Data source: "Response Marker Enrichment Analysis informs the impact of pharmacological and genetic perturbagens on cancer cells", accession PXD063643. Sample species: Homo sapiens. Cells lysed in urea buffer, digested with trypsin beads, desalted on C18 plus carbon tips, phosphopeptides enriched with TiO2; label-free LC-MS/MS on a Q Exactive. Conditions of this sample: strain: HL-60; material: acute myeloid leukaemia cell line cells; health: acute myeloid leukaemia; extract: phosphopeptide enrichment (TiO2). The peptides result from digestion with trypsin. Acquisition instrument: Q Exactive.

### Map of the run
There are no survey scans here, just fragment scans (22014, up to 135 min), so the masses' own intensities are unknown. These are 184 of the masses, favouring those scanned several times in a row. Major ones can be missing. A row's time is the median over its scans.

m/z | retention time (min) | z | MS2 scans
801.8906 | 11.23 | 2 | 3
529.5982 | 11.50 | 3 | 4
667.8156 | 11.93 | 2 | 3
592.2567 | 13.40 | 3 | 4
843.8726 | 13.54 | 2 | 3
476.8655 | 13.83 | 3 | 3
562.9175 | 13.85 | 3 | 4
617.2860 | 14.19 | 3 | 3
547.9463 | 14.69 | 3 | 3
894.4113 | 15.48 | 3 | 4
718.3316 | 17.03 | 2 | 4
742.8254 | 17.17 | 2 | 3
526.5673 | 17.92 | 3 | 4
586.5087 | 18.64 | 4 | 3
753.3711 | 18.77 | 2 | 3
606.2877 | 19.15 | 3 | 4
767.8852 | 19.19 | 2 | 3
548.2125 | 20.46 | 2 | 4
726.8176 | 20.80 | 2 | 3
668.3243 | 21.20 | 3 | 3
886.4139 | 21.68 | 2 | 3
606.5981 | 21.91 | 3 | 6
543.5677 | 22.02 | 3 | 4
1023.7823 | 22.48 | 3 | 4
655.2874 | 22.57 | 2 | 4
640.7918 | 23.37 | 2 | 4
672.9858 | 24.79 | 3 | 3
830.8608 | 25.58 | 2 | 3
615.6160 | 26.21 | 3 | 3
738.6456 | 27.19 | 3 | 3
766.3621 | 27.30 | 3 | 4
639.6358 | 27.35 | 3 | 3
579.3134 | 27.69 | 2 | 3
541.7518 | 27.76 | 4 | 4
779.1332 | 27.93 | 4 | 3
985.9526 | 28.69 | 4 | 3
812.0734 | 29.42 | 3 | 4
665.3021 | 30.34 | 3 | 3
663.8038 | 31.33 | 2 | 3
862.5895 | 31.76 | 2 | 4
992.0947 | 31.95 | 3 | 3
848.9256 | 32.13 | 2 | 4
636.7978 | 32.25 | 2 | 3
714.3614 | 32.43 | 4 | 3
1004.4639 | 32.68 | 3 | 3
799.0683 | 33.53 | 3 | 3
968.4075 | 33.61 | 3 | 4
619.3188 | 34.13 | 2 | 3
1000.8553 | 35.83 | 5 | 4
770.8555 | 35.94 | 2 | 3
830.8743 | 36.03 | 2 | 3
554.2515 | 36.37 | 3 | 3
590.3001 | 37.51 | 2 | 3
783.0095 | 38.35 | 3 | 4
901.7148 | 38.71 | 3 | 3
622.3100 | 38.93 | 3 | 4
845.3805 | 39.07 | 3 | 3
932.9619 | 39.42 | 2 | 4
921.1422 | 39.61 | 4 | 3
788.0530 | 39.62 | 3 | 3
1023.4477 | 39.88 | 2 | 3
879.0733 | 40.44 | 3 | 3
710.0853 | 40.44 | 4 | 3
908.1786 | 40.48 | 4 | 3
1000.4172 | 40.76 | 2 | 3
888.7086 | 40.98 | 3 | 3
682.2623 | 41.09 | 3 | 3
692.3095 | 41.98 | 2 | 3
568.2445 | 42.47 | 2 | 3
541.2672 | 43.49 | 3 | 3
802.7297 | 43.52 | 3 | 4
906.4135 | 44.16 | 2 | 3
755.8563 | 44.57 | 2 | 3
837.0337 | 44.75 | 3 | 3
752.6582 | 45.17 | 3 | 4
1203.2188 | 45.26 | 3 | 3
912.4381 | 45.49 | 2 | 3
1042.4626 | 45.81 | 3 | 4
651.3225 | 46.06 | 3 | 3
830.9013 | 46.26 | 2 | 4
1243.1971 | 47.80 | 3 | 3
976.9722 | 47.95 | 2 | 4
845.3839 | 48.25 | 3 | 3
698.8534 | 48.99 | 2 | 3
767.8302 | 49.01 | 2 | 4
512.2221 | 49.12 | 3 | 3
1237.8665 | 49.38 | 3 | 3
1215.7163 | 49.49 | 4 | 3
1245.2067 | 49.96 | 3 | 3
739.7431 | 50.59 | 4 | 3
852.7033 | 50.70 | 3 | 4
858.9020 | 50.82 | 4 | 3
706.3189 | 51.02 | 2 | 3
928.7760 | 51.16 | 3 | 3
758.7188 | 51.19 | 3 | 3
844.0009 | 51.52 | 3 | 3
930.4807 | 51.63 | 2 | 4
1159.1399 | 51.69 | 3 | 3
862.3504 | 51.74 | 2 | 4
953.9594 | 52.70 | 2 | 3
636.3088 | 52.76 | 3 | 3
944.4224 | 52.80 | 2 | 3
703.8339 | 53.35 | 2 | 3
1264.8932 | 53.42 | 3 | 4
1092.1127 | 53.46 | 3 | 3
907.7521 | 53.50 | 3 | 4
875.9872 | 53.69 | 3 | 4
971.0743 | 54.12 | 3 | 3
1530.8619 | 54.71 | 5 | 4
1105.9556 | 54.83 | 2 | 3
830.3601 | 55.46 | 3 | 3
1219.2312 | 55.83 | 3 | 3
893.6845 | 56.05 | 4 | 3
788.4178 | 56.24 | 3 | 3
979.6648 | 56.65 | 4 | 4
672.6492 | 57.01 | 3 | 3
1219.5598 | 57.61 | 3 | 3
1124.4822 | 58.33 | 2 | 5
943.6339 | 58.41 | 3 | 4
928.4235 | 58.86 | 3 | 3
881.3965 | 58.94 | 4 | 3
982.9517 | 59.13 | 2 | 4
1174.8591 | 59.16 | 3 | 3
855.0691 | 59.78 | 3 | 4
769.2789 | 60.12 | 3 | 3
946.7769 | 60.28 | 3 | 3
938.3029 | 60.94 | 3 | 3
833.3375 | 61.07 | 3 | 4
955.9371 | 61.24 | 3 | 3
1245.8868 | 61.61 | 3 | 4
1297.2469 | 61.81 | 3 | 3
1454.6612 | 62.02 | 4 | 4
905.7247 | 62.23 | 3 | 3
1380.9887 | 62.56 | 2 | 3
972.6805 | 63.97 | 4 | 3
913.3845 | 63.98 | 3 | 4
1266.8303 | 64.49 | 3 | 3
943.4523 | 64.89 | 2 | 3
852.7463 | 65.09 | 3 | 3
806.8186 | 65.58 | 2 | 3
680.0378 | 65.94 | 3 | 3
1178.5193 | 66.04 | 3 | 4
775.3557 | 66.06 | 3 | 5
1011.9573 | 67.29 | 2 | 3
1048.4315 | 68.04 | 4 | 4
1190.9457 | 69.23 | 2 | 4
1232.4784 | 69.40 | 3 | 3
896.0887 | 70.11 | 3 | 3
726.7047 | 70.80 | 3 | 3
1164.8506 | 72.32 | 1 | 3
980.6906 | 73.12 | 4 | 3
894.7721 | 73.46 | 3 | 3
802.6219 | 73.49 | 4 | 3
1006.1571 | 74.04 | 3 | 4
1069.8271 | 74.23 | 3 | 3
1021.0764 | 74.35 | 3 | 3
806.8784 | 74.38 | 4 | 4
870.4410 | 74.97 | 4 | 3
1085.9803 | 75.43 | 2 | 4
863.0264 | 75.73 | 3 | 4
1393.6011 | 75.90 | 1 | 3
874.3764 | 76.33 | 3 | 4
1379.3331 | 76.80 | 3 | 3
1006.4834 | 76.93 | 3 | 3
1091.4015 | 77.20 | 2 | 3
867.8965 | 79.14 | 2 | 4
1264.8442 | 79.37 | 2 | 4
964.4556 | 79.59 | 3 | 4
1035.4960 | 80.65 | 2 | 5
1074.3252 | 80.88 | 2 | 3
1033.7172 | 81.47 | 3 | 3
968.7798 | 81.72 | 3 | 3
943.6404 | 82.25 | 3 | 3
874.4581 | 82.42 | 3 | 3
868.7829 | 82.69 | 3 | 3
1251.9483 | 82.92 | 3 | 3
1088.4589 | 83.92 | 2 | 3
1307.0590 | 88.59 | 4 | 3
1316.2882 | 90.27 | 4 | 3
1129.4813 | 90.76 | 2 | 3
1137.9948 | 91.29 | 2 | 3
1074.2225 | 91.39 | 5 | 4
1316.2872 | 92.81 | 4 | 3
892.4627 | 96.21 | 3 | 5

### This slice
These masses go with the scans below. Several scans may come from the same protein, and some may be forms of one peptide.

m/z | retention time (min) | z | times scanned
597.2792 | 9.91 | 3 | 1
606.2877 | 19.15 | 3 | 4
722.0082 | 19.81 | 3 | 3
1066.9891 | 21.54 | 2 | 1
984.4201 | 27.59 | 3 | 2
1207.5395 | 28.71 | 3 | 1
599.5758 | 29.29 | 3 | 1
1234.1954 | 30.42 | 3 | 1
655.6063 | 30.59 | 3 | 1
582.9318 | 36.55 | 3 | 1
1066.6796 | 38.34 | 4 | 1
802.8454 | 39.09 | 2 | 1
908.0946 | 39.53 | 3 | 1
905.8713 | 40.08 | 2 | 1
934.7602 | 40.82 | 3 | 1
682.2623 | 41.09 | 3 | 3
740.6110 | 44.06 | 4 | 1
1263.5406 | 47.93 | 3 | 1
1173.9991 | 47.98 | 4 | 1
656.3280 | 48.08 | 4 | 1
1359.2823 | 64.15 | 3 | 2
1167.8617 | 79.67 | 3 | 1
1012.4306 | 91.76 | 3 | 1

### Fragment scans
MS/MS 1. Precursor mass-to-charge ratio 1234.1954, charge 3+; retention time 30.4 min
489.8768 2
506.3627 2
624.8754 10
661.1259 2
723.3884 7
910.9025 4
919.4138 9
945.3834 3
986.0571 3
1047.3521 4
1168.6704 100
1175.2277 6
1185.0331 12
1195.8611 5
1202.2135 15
Interpretation: KS(ph)SFNVSDVARPEAAGS(ph)PPEEGGC(cam)TEGTPAKDHR, very low; KSS(ph)FNVSDVARPEAAGS(ph)PPEEGGC(cam)TEGTPAKDHR, very low; KSSFNVS(ph)DVARPEAAGS(ph)PPEEGGC(cam)TEGTPAKDHR, very low
Same sequence; the site is what is uncertain.
Fragment assignments for the first candidate: y6 = 723.3884, y17(2+) = 919.4138, b8 = 945.3834, y17-17(2+) = 910.9025

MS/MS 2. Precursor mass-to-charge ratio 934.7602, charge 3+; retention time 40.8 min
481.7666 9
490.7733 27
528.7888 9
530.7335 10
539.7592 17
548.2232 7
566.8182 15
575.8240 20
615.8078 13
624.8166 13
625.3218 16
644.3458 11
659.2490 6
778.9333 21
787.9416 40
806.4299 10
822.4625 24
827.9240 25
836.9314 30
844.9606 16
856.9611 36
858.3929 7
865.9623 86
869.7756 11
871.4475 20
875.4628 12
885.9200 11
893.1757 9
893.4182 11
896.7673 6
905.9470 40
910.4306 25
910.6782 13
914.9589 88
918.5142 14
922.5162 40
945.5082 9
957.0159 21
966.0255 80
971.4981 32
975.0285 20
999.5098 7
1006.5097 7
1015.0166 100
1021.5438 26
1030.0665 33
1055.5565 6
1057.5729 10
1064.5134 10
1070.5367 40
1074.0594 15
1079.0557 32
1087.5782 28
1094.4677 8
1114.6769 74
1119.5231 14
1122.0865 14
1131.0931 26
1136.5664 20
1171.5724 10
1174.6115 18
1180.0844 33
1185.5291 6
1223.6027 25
Interpretation: AGMSSNQSISS(ph)PVLDAVPRT(ph)PSRER, moderate; AGMSSNQSISS(ph)PVLDAVPRTPS(ph)RER, very low
Same sequence; the site is what is uncertain.
Fragment assignments for the first candidate: y5 = 644.3458, y8(2+) = 539.7592, y10(2+) = 624.8166, y14(2+) = 836.9314, b6 = 548.2232, y8-98(2+) = 490.7733, y10-98(2+) = 575.8240, y10-18(2+) = 615.8078, y14-98(2+) = 787.9416, y14-18(2+) = 827.9240, y15-98(2+) = 871.4475, y16-98(2+) = 914.9589, y17-98(2+) = 971.4981, y18-98(2+) = 1015.0166, y19-98(2+) = 1079.0557, y19-17(2+) = 1119.5231, b7-17 = 659.2490, b9-18 = 858.3929, y10(2+) 13C = 625.3218

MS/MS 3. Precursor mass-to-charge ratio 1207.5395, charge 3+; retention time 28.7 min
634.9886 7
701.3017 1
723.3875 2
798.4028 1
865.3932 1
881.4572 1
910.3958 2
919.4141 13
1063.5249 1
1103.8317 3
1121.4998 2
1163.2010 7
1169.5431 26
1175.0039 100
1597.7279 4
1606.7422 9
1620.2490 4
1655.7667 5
Interpretation: KSSFNVSDVARPEAAGS(ph)PPEEGGC(cam)TEGTPAKDHR, low
Fragment assignments: y6 = 723.3875, y8 = 881.4572, y17(2+) = 919.4141, b8 = 865.3932, b31(2+) = 1597.7279, y17-18(2+) = 910.3958

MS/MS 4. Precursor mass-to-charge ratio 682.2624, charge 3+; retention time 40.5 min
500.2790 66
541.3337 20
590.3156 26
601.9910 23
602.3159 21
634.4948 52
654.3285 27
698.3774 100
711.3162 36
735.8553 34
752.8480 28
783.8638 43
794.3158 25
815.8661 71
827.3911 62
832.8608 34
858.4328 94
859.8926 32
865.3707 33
Interpretation: MS(ph)C(cam)FSRPSM(ox)S(ph)PTPLDR, very low; M(ox)S(ph)C(cam)FSRPSMS(ph)PTPLDR, very low; M(ox)SC(cam)FS(ph)RPSMS(ph)PTPLDR, very low; M(ox)SC(cam)FSRPS(ph)MS(ph)PTPLDR, very low
Same sequence; the site is what is uncertain.
Fragment assignments for the first candidate: y4 = 500.2790, y6 = 698.3774, y7 = 865.3707, y12-18(2+) = 711.3162

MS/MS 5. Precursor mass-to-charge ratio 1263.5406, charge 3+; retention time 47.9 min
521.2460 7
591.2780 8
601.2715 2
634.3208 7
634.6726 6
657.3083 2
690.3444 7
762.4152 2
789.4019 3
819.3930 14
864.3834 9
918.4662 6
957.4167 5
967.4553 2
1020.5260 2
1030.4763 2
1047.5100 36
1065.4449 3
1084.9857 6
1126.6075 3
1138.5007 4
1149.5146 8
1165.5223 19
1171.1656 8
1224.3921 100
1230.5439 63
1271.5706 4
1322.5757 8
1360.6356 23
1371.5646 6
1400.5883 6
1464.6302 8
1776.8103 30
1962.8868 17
Interpretation: REFITGDVEPTDAESEWHS(ph)ENEEEEKLAGDMK with an M+1 precursor, high
Fragment assignments: y6 = 634.3208, y7 = 762.4152, b7 = 819.3930, b8 = 918.4662, b9 = 1047.5100, b12 = 1360.6356, b17 = 1962.8868, y15-98(2+) = 864.3834, y16-98(2+) = 957.4167, y18-98(2+) = 1065.4449, b9-17 = 1030.4763, b19-98(2+) = 1084.9857, precursor-98(3+) = 1230.5439

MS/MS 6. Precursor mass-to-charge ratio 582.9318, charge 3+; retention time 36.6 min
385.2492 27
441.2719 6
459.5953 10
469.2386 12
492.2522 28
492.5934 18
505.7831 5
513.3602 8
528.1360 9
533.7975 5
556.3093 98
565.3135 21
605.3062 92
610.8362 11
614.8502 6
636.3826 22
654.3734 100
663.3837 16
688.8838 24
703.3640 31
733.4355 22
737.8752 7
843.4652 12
Interpretation: SSS(ph)PVTELASRS(ph)PIR, moderate; SSS(ph)PVTELAS(ph)RSPIR, very low
Same sequence; the site is what is uncertain.
Fragment assignments for the first candidate: y3 = 385.2492, y10(2+) = 605.3062, y12(2+) = 703.3640, y8-98(2+) = 441.2719, y9-98(2+) = 505.7831, y10-98(2+) = 556.3093, y12-98(2+) = 654.3734, y13-98(2+) = 737.8752

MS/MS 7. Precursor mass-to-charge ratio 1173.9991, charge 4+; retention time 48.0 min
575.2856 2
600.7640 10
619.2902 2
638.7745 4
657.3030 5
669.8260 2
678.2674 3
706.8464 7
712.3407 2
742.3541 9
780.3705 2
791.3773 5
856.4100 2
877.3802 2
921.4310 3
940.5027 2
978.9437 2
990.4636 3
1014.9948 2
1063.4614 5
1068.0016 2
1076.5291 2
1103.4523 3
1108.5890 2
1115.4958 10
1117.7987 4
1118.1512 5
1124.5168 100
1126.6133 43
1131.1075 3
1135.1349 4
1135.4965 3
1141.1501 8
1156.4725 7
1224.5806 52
Interpretation: no peptide assigned

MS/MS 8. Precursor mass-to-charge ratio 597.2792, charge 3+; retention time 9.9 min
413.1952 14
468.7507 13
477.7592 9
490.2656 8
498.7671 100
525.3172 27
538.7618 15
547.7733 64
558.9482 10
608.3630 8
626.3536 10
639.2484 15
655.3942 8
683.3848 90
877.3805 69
Interpretation: SRPLATGPSS(ph)QSHQEK, low; SRPLATGPSSQS(ph)HQEK, very low; SRPLATGPS(ph)SQSHQEK, very low
Same sequence; the site is what is uncertain.
Fragment assignments for the first candidate: b5 = 525.3172, b6 = 626.3536, b7 = 683.3848, y7-98(2+) = 413.1952, b6-18 = 608.3630, b10-98(2+) = 468.7507

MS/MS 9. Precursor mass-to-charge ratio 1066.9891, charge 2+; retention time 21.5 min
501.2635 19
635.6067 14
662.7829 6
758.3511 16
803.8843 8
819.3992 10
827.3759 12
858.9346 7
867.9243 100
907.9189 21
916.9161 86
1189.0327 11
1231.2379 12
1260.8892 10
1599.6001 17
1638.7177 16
Interpretation: AQTPPGPSLSGSKS(ph)PC(cam)PQEK, moderate; AQTPPGPSLSGS(ph)KSPC(cam)PQEK, very low; AQTPPGPSLS(ph)GSKSPC(cam)PQEK, very low; AQTPPGPS(ph)LSGSKSPC(cam)PQEK, very low
Same sequence; the site is what is uncertain.
Fragment assignments for the first candidate: y4 = 501.2635, y6 = 758.3511, y15 = 1638.7177, y17(2+) = 916.9161, y7-98 = 827.3759, y16-98(2+) = 819.3992, y17-98(2+) = 867.9243, y17-18(2+) = 907.9189

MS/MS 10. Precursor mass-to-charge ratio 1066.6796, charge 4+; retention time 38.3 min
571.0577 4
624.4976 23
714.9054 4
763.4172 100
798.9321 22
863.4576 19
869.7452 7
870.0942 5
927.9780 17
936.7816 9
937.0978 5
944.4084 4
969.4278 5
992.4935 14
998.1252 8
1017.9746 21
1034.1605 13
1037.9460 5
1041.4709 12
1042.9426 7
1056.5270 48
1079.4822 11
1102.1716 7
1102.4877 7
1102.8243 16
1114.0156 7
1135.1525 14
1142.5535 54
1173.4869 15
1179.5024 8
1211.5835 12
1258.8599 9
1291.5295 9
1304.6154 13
Interpretation: YLEEDNS(ph)DES(ph)DAEGEHGDGAEEEAPPAGPRPGPEPAGLGR, low; Y(ph)LEEDNS(ph)DESDAEGEHGDGAEEEAPPAGPRPGPEPAGLGR, very low; Y(ph)LEEDNSDES(ph)DAEGEHGDGAEEEAPPAGPRPGPEPAGLGR, very low
Same sequence; the site is what is uncertain.
Fragment assignments for the first candidate: y16(2+) = 763.4172, y17(2+) = 798.9321, y18(2+) = 863.4576, y19(2+) = 927.9780, y20(2+) = 992.4935, y22(2+) = 1056.5270, y24(2+) = 1142.5535, y27(3+) = 869.7452

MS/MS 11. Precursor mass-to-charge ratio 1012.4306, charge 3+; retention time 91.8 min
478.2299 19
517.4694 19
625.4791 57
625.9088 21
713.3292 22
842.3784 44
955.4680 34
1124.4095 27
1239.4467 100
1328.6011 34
Interpretation: ALGLQDS(ph)DDEDAAVDIDEQIESMFNSK, low
Fragment assignments: y6 = 713.3292, y7 = 842.3784, y8 = 955.4680, y8(2+) = 478.2299, b10 = 1124.4095, b11 = 1239.4467

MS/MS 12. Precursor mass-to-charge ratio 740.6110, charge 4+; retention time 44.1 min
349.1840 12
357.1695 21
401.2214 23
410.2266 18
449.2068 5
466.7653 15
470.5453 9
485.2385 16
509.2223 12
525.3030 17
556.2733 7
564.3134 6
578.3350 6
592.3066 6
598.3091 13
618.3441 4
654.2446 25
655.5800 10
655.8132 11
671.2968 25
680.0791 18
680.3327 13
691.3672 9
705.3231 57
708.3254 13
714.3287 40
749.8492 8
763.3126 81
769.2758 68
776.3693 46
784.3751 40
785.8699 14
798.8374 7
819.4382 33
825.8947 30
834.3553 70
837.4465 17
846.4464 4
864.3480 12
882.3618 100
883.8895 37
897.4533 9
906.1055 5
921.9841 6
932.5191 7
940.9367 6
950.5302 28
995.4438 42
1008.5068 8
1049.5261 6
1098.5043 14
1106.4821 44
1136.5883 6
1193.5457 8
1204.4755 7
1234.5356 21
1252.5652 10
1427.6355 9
Interpretation: ELPPAAAIGATSLVAAPHSSSSS(ph)PSKDSSR with an M+1 precursor, very low; ELPPAAAIGATSLVAAPHSS(ph)SSSPSKDSSR with an M+1 precursor, very low; ELPPAAAIGATSLVAAPHSSSS(ph)SPSKDSSR with an M+1 precursor, very low; ELPPAAAIGATSLVAAPHSSS(ph)SSPSKDSSR with an M+1 precursor, very low
Same sequence; the site is what is uncertain.
Fragment assignments for the first candidate: y3 = 349.1840, y5 = 592.3066, y11 = 1204.4755, y14(2+) = 763.3126, y15(2+) = 798.8374, y16(2+) = 834.3553, y17(2+) = 883.8895, y22(2+) = 1098.5043, y28(3+) = 906.1055, y12-98 = 1193.5457, y14-98(2+) = 714.3287, y15-98(2+) = 749.8492

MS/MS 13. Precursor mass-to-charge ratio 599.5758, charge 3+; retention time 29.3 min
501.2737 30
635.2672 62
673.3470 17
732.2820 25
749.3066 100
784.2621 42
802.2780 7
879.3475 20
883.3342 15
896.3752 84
Interpretation: DHS(ph)PTPSVFNSDEER, low; DHSPT(ph)PSVFNSDEER, very low
Same sequence; the site is what is uncertain.
Fragment assignments for the first candidate: y5 = 635.2672, y6 = 749.3066, y7 = 896.3752, b7 = 802.2780, y6-17 = 732.2820, y7-17 = 879.3475, b7-18 = 784.2621, b8-18 = 883.3342

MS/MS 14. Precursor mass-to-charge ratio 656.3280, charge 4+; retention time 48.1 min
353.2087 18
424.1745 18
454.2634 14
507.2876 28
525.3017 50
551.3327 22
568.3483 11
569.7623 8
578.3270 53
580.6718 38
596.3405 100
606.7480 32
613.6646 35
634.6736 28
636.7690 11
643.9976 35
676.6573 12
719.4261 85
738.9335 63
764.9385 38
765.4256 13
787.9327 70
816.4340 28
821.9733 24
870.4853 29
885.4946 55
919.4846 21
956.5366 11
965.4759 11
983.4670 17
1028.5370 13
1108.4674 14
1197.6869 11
Interpretation: APLATAAPPC(cam)S(ph)PLLKAPS(ph)PAGPLHK, high
Fragment assignments: y5 = 551.3327, y7 = 719.4261, y9 = 983.4670, b5 = 454.2634, b6 = 525.3017, b7 = 596.3405, y9-98 = 885.4946, y9-18 = 965.4759, y10-98 = 956.5366, y12-98 = 1197.6869, y15-98(2+) = 787.9327, b6-18 = 507.2876, b7-18 = 578.3270, a7 = 568.3483

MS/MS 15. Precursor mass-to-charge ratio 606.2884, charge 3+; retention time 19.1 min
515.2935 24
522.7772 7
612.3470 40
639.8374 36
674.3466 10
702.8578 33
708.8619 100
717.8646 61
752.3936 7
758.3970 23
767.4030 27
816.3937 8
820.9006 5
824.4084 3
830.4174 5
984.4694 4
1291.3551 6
Interpretation: ANVSS(ph)PHREFPPATAR, very high
Fragment assignments: y5 = 515.2935, y6 = 612.3470, y9(2+) = 522.7772, y11(2+) = 639.8374, y14(2+) = 816.3937, y12-98(2+) = 674.3466, y13-98(2+) = 717.8646, y14-98(2+) = 767.4030

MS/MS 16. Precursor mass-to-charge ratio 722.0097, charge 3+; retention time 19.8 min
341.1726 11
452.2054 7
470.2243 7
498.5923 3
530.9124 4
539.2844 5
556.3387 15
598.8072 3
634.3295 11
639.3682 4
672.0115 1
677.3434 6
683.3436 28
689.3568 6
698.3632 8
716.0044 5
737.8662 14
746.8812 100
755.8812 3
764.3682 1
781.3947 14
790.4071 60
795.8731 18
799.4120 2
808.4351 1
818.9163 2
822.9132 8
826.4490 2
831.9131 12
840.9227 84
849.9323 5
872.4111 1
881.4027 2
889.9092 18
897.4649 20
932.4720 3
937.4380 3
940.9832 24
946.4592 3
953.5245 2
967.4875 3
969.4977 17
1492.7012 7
Interpretation: QGSITSPQANEQSVT(ph)PQRR, high; QGSITSPQANEQS(ph)VTPQRR, very low
Same sequence; the site is what is uncertain.
Fragment assignments for the first candidate: y4 = 556.3387, y13(2+) = 795.8731, y15(2+) = 889.9092, y16(2+) = 946.4592, y5-98 = 639.3682, y8-98 = 953.5245, y10-98(2+) = 598.8072, y11-98(2+) = 634.3295, y12-98(2+) = 698.3632, y13-98(2+) = 746.8812, y14-98(2+) = 790.4071, y15-98(2+) = 840.9227, y15-17(2+) = 881.4027, y16-98(2+) = 897.4649, y16-18(2+) = 937.4380, y17-98(2+) = 940.9832, y18-98(2+) = 969.4977, b5-17 = 470.2243, b8-18 = 781.3947, precursor-98(3+) = 689.3568, precursor-18(3+) = 716.0044

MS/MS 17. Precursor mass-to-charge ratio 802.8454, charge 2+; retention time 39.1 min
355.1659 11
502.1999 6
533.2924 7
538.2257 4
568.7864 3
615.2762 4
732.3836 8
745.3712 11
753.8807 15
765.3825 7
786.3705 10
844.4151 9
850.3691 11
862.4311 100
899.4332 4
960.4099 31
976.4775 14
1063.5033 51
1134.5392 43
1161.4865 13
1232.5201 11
Interpretation: DGSLASNPYS(ph)GDLTK, high; DGSLASNPYSGDLT(ph)K, very low
Same sequence; the site is what is uncertain.
Fragment assignments for the first candidate: y5 = 533.2924, y8 = 960.4099, y10 = 1161.4865, y11 = 1232.5201, y7-98 = 765.3825, y8-98 = 862.4311, y9-98 = 976.4775, y10-98 = 1063.5033, y11-98 = 1134.5392, b4-18 = 355.1659

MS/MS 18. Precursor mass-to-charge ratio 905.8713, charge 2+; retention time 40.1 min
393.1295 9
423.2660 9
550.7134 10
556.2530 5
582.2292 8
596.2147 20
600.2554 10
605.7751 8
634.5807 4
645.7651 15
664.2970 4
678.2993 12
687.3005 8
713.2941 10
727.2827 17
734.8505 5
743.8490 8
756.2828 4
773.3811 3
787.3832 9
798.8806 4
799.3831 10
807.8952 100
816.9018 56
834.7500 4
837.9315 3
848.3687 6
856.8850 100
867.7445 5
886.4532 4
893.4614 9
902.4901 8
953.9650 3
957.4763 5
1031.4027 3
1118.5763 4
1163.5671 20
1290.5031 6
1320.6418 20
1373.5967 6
Interpretation: S(ph)RS(ph)PHEAGFC(cam)VYLK, very high
Fragment assignments: y3 = 423.2660, y7 = 886.4532, y8 = 957.4763, y11 = 1320.6418, y13-98(2+) = 773.3811, b3-98 = 393.1295, b6-98 = 756.2828, b9-98 = 1031.4027, b10-98(2+) = 596.2147, b11-98 = 1290.5031, b11-98(2+) = 645.7651, b12-98(2+) = 727.2827, precursor-98(2+) = 856.8850

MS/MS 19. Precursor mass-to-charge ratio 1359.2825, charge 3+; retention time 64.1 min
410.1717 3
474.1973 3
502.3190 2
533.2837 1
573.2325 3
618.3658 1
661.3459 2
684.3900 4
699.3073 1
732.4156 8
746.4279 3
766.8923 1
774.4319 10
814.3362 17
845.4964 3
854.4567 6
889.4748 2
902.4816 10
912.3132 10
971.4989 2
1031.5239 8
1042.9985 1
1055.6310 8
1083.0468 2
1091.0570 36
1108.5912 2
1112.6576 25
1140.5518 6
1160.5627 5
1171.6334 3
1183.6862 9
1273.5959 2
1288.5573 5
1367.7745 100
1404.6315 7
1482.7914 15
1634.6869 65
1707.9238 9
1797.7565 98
Interpretation: RTFQQIQEEEDDDYPGSYS(ph)PQDPSAGPLLTEELIK, moderate; RTFQQIQEEEDDDYPGS(ph)YSPQDPSAGPLLTEELIK, very low
Same sequence; the site is what is uncertain.
Fragment assignments for the first candidate: y4 = 502.3190, y6 = 732.4156, y7 = 845.4964, y9 = 1055.6310, y10 = 1112.6576, y11 = 1183.6862, y13 = 1367.7745, y13(2+) = 684.3900, y14 = 1482.7914, y16 = 1707.9238, y16(2+) = 854.4567, b4 = 533.2837, b5 = 661.3459, b6 = 774.4319, b7 = 902.4816, b8 = 1031.5239, b9 = 1160.5627, b11 = 1404.6315, b13 = 1634.6869, b14 = 1797.7565, y21-98(2+) = 1091.0570, a6 = 746.4279

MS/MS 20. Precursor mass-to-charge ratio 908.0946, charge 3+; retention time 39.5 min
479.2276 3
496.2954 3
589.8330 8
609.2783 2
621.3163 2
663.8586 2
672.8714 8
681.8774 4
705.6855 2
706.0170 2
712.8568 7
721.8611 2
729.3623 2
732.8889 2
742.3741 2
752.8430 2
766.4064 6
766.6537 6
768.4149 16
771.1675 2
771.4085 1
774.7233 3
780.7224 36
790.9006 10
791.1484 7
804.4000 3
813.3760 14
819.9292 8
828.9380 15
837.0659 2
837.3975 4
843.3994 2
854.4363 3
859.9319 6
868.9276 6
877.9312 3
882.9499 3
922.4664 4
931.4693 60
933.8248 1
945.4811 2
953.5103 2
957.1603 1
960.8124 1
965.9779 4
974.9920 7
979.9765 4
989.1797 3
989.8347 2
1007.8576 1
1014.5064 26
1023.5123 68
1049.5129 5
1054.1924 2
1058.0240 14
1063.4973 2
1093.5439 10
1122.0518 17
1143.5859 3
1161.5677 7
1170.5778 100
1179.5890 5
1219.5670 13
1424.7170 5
Interpretation: AAAAPGAS(ph)PSPGGDAAWSEAGPGPRPLAR, low; AAAAPGASPS(ph)PGGDAAWSEAGPGPRPLAR, low
Same sequence; the site is what is uncertain.
Fragment assignments for the first candidate: y10(2+) = 496.2954, y14(2+) = 732.8889, y15(2+) = 768.4149, y17(2+) = 854.4363, y18(2+) = 882.9499, y19(2+) = 931.4693, y20(2+) = 974.9920, y21(2+) = 1023.5123, y25(2+) = 1219.5670, y26(3+) = 837.0659, y19-18(2+) = 922.4664, y20-18(2+) = 965.9779, y21-18(2+) = 1014.5064, y22-98(2+) = 1058.0240, y23-98(2+) = 1093.5439, y24-98(2+) = 1122.0518, y25-98(2+) = 1170.5778, y26(3+) 13C = 837.3975

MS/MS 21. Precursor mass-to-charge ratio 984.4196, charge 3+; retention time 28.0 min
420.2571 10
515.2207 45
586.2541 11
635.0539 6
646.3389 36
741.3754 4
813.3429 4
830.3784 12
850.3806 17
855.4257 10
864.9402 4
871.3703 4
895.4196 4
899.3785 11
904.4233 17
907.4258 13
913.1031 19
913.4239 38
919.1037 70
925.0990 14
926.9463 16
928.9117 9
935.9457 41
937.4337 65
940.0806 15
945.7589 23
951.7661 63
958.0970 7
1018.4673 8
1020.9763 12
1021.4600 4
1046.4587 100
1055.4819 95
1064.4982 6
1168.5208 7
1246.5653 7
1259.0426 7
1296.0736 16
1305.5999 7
Interpretation: RGEGDAPFSEPGTTS(ph)TQRPSS(ph)PETATK, very low; RGEGDAPFSEPGTTSTQRPS(ph)S(ph)PETATK, very low; RGEGDAPFSEPGT(ph)TSTQRPSS(ph)PETATK, very low; RGEGDAPFSEPGTT(ph)STQRPSS(ph)PETATK, very low
Same sequence; the site is what is uncertain.
Fragment assignments for the first candidate: y6 = 646.3389, y7 = 813.3429, b5 = 515.2207, b6 = 586.2541, b8 = 830.3784, b10 = 1046.4587, y17-98(2+) = 904.4233, b18-98(2+) = 928.9117, b20-98(2+) = 1020.9763, precursor-98(3+) = 951.7661

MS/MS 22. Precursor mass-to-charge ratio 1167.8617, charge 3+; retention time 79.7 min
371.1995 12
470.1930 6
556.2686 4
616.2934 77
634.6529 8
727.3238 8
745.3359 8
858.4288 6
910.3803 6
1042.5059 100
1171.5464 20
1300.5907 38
Interpretation: ETINNLDTS(ph)SSDFTILQEIEEPSLEPENEK, very low; ETINNLDTSS(ph)SDFTILQEIEEPSLEPENEK, very low; ETINNLDTSSS(ph)DFTILQEIEEPSLEPENEK, very low; ETINNLDTSSSDFT(ph)ILQEIEEPSLEPENEK, very low
Same sequence; the site is what is uncertain.
Fragment assignments for the first candidate: y5 = 616.2934, y6 = 745.3359, y9 = 1042.5059, y10 = 1171.5464, y11 = 1300.5907, y6-18 = 727.3238

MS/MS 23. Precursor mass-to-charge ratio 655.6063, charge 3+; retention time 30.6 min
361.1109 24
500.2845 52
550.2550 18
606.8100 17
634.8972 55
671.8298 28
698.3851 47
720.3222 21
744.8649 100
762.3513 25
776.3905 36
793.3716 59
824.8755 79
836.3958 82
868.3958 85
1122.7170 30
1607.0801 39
Interpretation: MSC(cam)FSRPSM(ox)S(ph)PTPLDR, moderate; MSC(cam)FSRPS(ph)M(ox)SPTPLDR, very low; MSC(cam)FS(ph)RPSM(ox)SPTPLDR, very low
Same sequence; the site is what is uncertain.
Fragment assignments for the first candidate: y4 = 500.2845, y6 = 698.3851, y12(2+) = 720.3222, y13-98(2+) = 744.8649, y14-98(2+) = 824.8755, y15-98(2+) = 868.3958

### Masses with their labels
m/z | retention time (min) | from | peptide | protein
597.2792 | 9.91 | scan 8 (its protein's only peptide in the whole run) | SRPLATGPSS(ph)QSHQEK (site uncertain) | UIMC1 (rests on one peptide)
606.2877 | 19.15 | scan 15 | ANVSS(ph)PHREFPPATAR | PSMF1
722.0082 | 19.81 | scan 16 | QGSITSPQANEQSVT(ph)PQRR (site uncertain) | SRRM2
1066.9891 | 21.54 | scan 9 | AQTPPGPSLSGSKS(ph)PC(cam)PQEK (site uncertain) | SRRM2
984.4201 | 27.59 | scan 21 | RGEGDAPFSEPGTTS(ph)TQRPSS(ph)PETATK (only a guess) | SRRM2, if the peptide is right
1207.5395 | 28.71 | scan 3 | KSSFNVSDVARPEAAGS(ph)PPEEGGC(cam)TEGTPAKDHR (uncertain) | ARHGAP45, if the peptide is right
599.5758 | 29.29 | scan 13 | DHS(ph)PTPSVFNSDEER (site uncertain) | FIP1L1
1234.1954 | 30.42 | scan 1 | KS(ph)SFNVSDVARPEAAGS(ph)PPEEGGC(cam)TEGTPAKDHR (only a guess) | ARHGAP45, if the peptide is right
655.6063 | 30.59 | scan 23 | MSC(cam)FSRPSM(ox)S(ph)PTPLDR (site uncertain) | SRRM2
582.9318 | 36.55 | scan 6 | SSS(ph)PVTELASRS(ph)PIR (site uncertain) | SRRM2
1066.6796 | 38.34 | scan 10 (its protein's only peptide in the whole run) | YLEEDNS(ph)DES(ph)DAEGEHGDGAEEEAPPAGPRPGPEPAGLGR (only a guess) | UNC93B1, if the peptide is right (rests on one peptide)
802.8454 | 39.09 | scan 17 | DGSLASNPYS(ph)GDLTK (site uncertain) | UBAP2L
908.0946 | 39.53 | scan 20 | AAAAPGAS(ph)PSPGGDAAWSEAGPGPRPLAR (site uncertain) | MSH6
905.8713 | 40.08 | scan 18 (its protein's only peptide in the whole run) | S(ph)RS(ph)PHEAGFC(cam)VYLK | RBM12 (rests on one peptide)
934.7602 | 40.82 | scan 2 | AGMSSNQSISS(ph)PVLDAVPRT(ph)PSRER (site uncertain) | SRRM2
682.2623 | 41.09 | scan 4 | MS(ph)C(cam)FSRPSM(ox)S(ph)PTPLDR (only a guess) | SRRM2, if the peptide is right
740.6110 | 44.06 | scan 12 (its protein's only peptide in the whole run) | ELPPAAAIGATSLVAAPHSSSSS(ph)PSKDSSR with an M+1 precursor (only a guess) | GAPVD1, if the peptide is right (rests on one peptide)
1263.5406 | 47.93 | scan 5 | REFITGDVEPTDAESEWHS(ph)ENEEEEKLAGDMK with an M+1 precursor | NAP1L4
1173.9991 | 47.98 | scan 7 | unknown | -
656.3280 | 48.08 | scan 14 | APLATAAPPC(cam)S(ph)PLLKAPS(ph)PAGPLHK | CEBPE
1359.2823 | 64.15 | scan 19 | RTFQQIQEEEDDDYPGSYS(ph)PQDPSAGPLLTEELIK (site uncertain) | RPRD1B
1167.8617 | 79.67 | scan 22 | ETINNLDTS(ph)SSDFTILQEIEEPSLEPENEK (only a guess) | SAFB, if the peptide is right
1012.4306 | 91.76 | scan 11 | ALGLQDS(ph)DDEDAAVDIDEQIESMFNSK (uncertain) | DDX46, if the peptide is right

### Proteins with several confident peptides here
- Scans 2, 6, 9, 16 and 23: 5 peptides of Serine/arginine repetitive matrix protein 2 (SRRM2, Q9UQ35). These scans cover residues 852-870, 1001-1020, 1101-1115, 1394-1418 and 2114-2129 of its 2752 residues. Scans 4 and 21 may belong here too.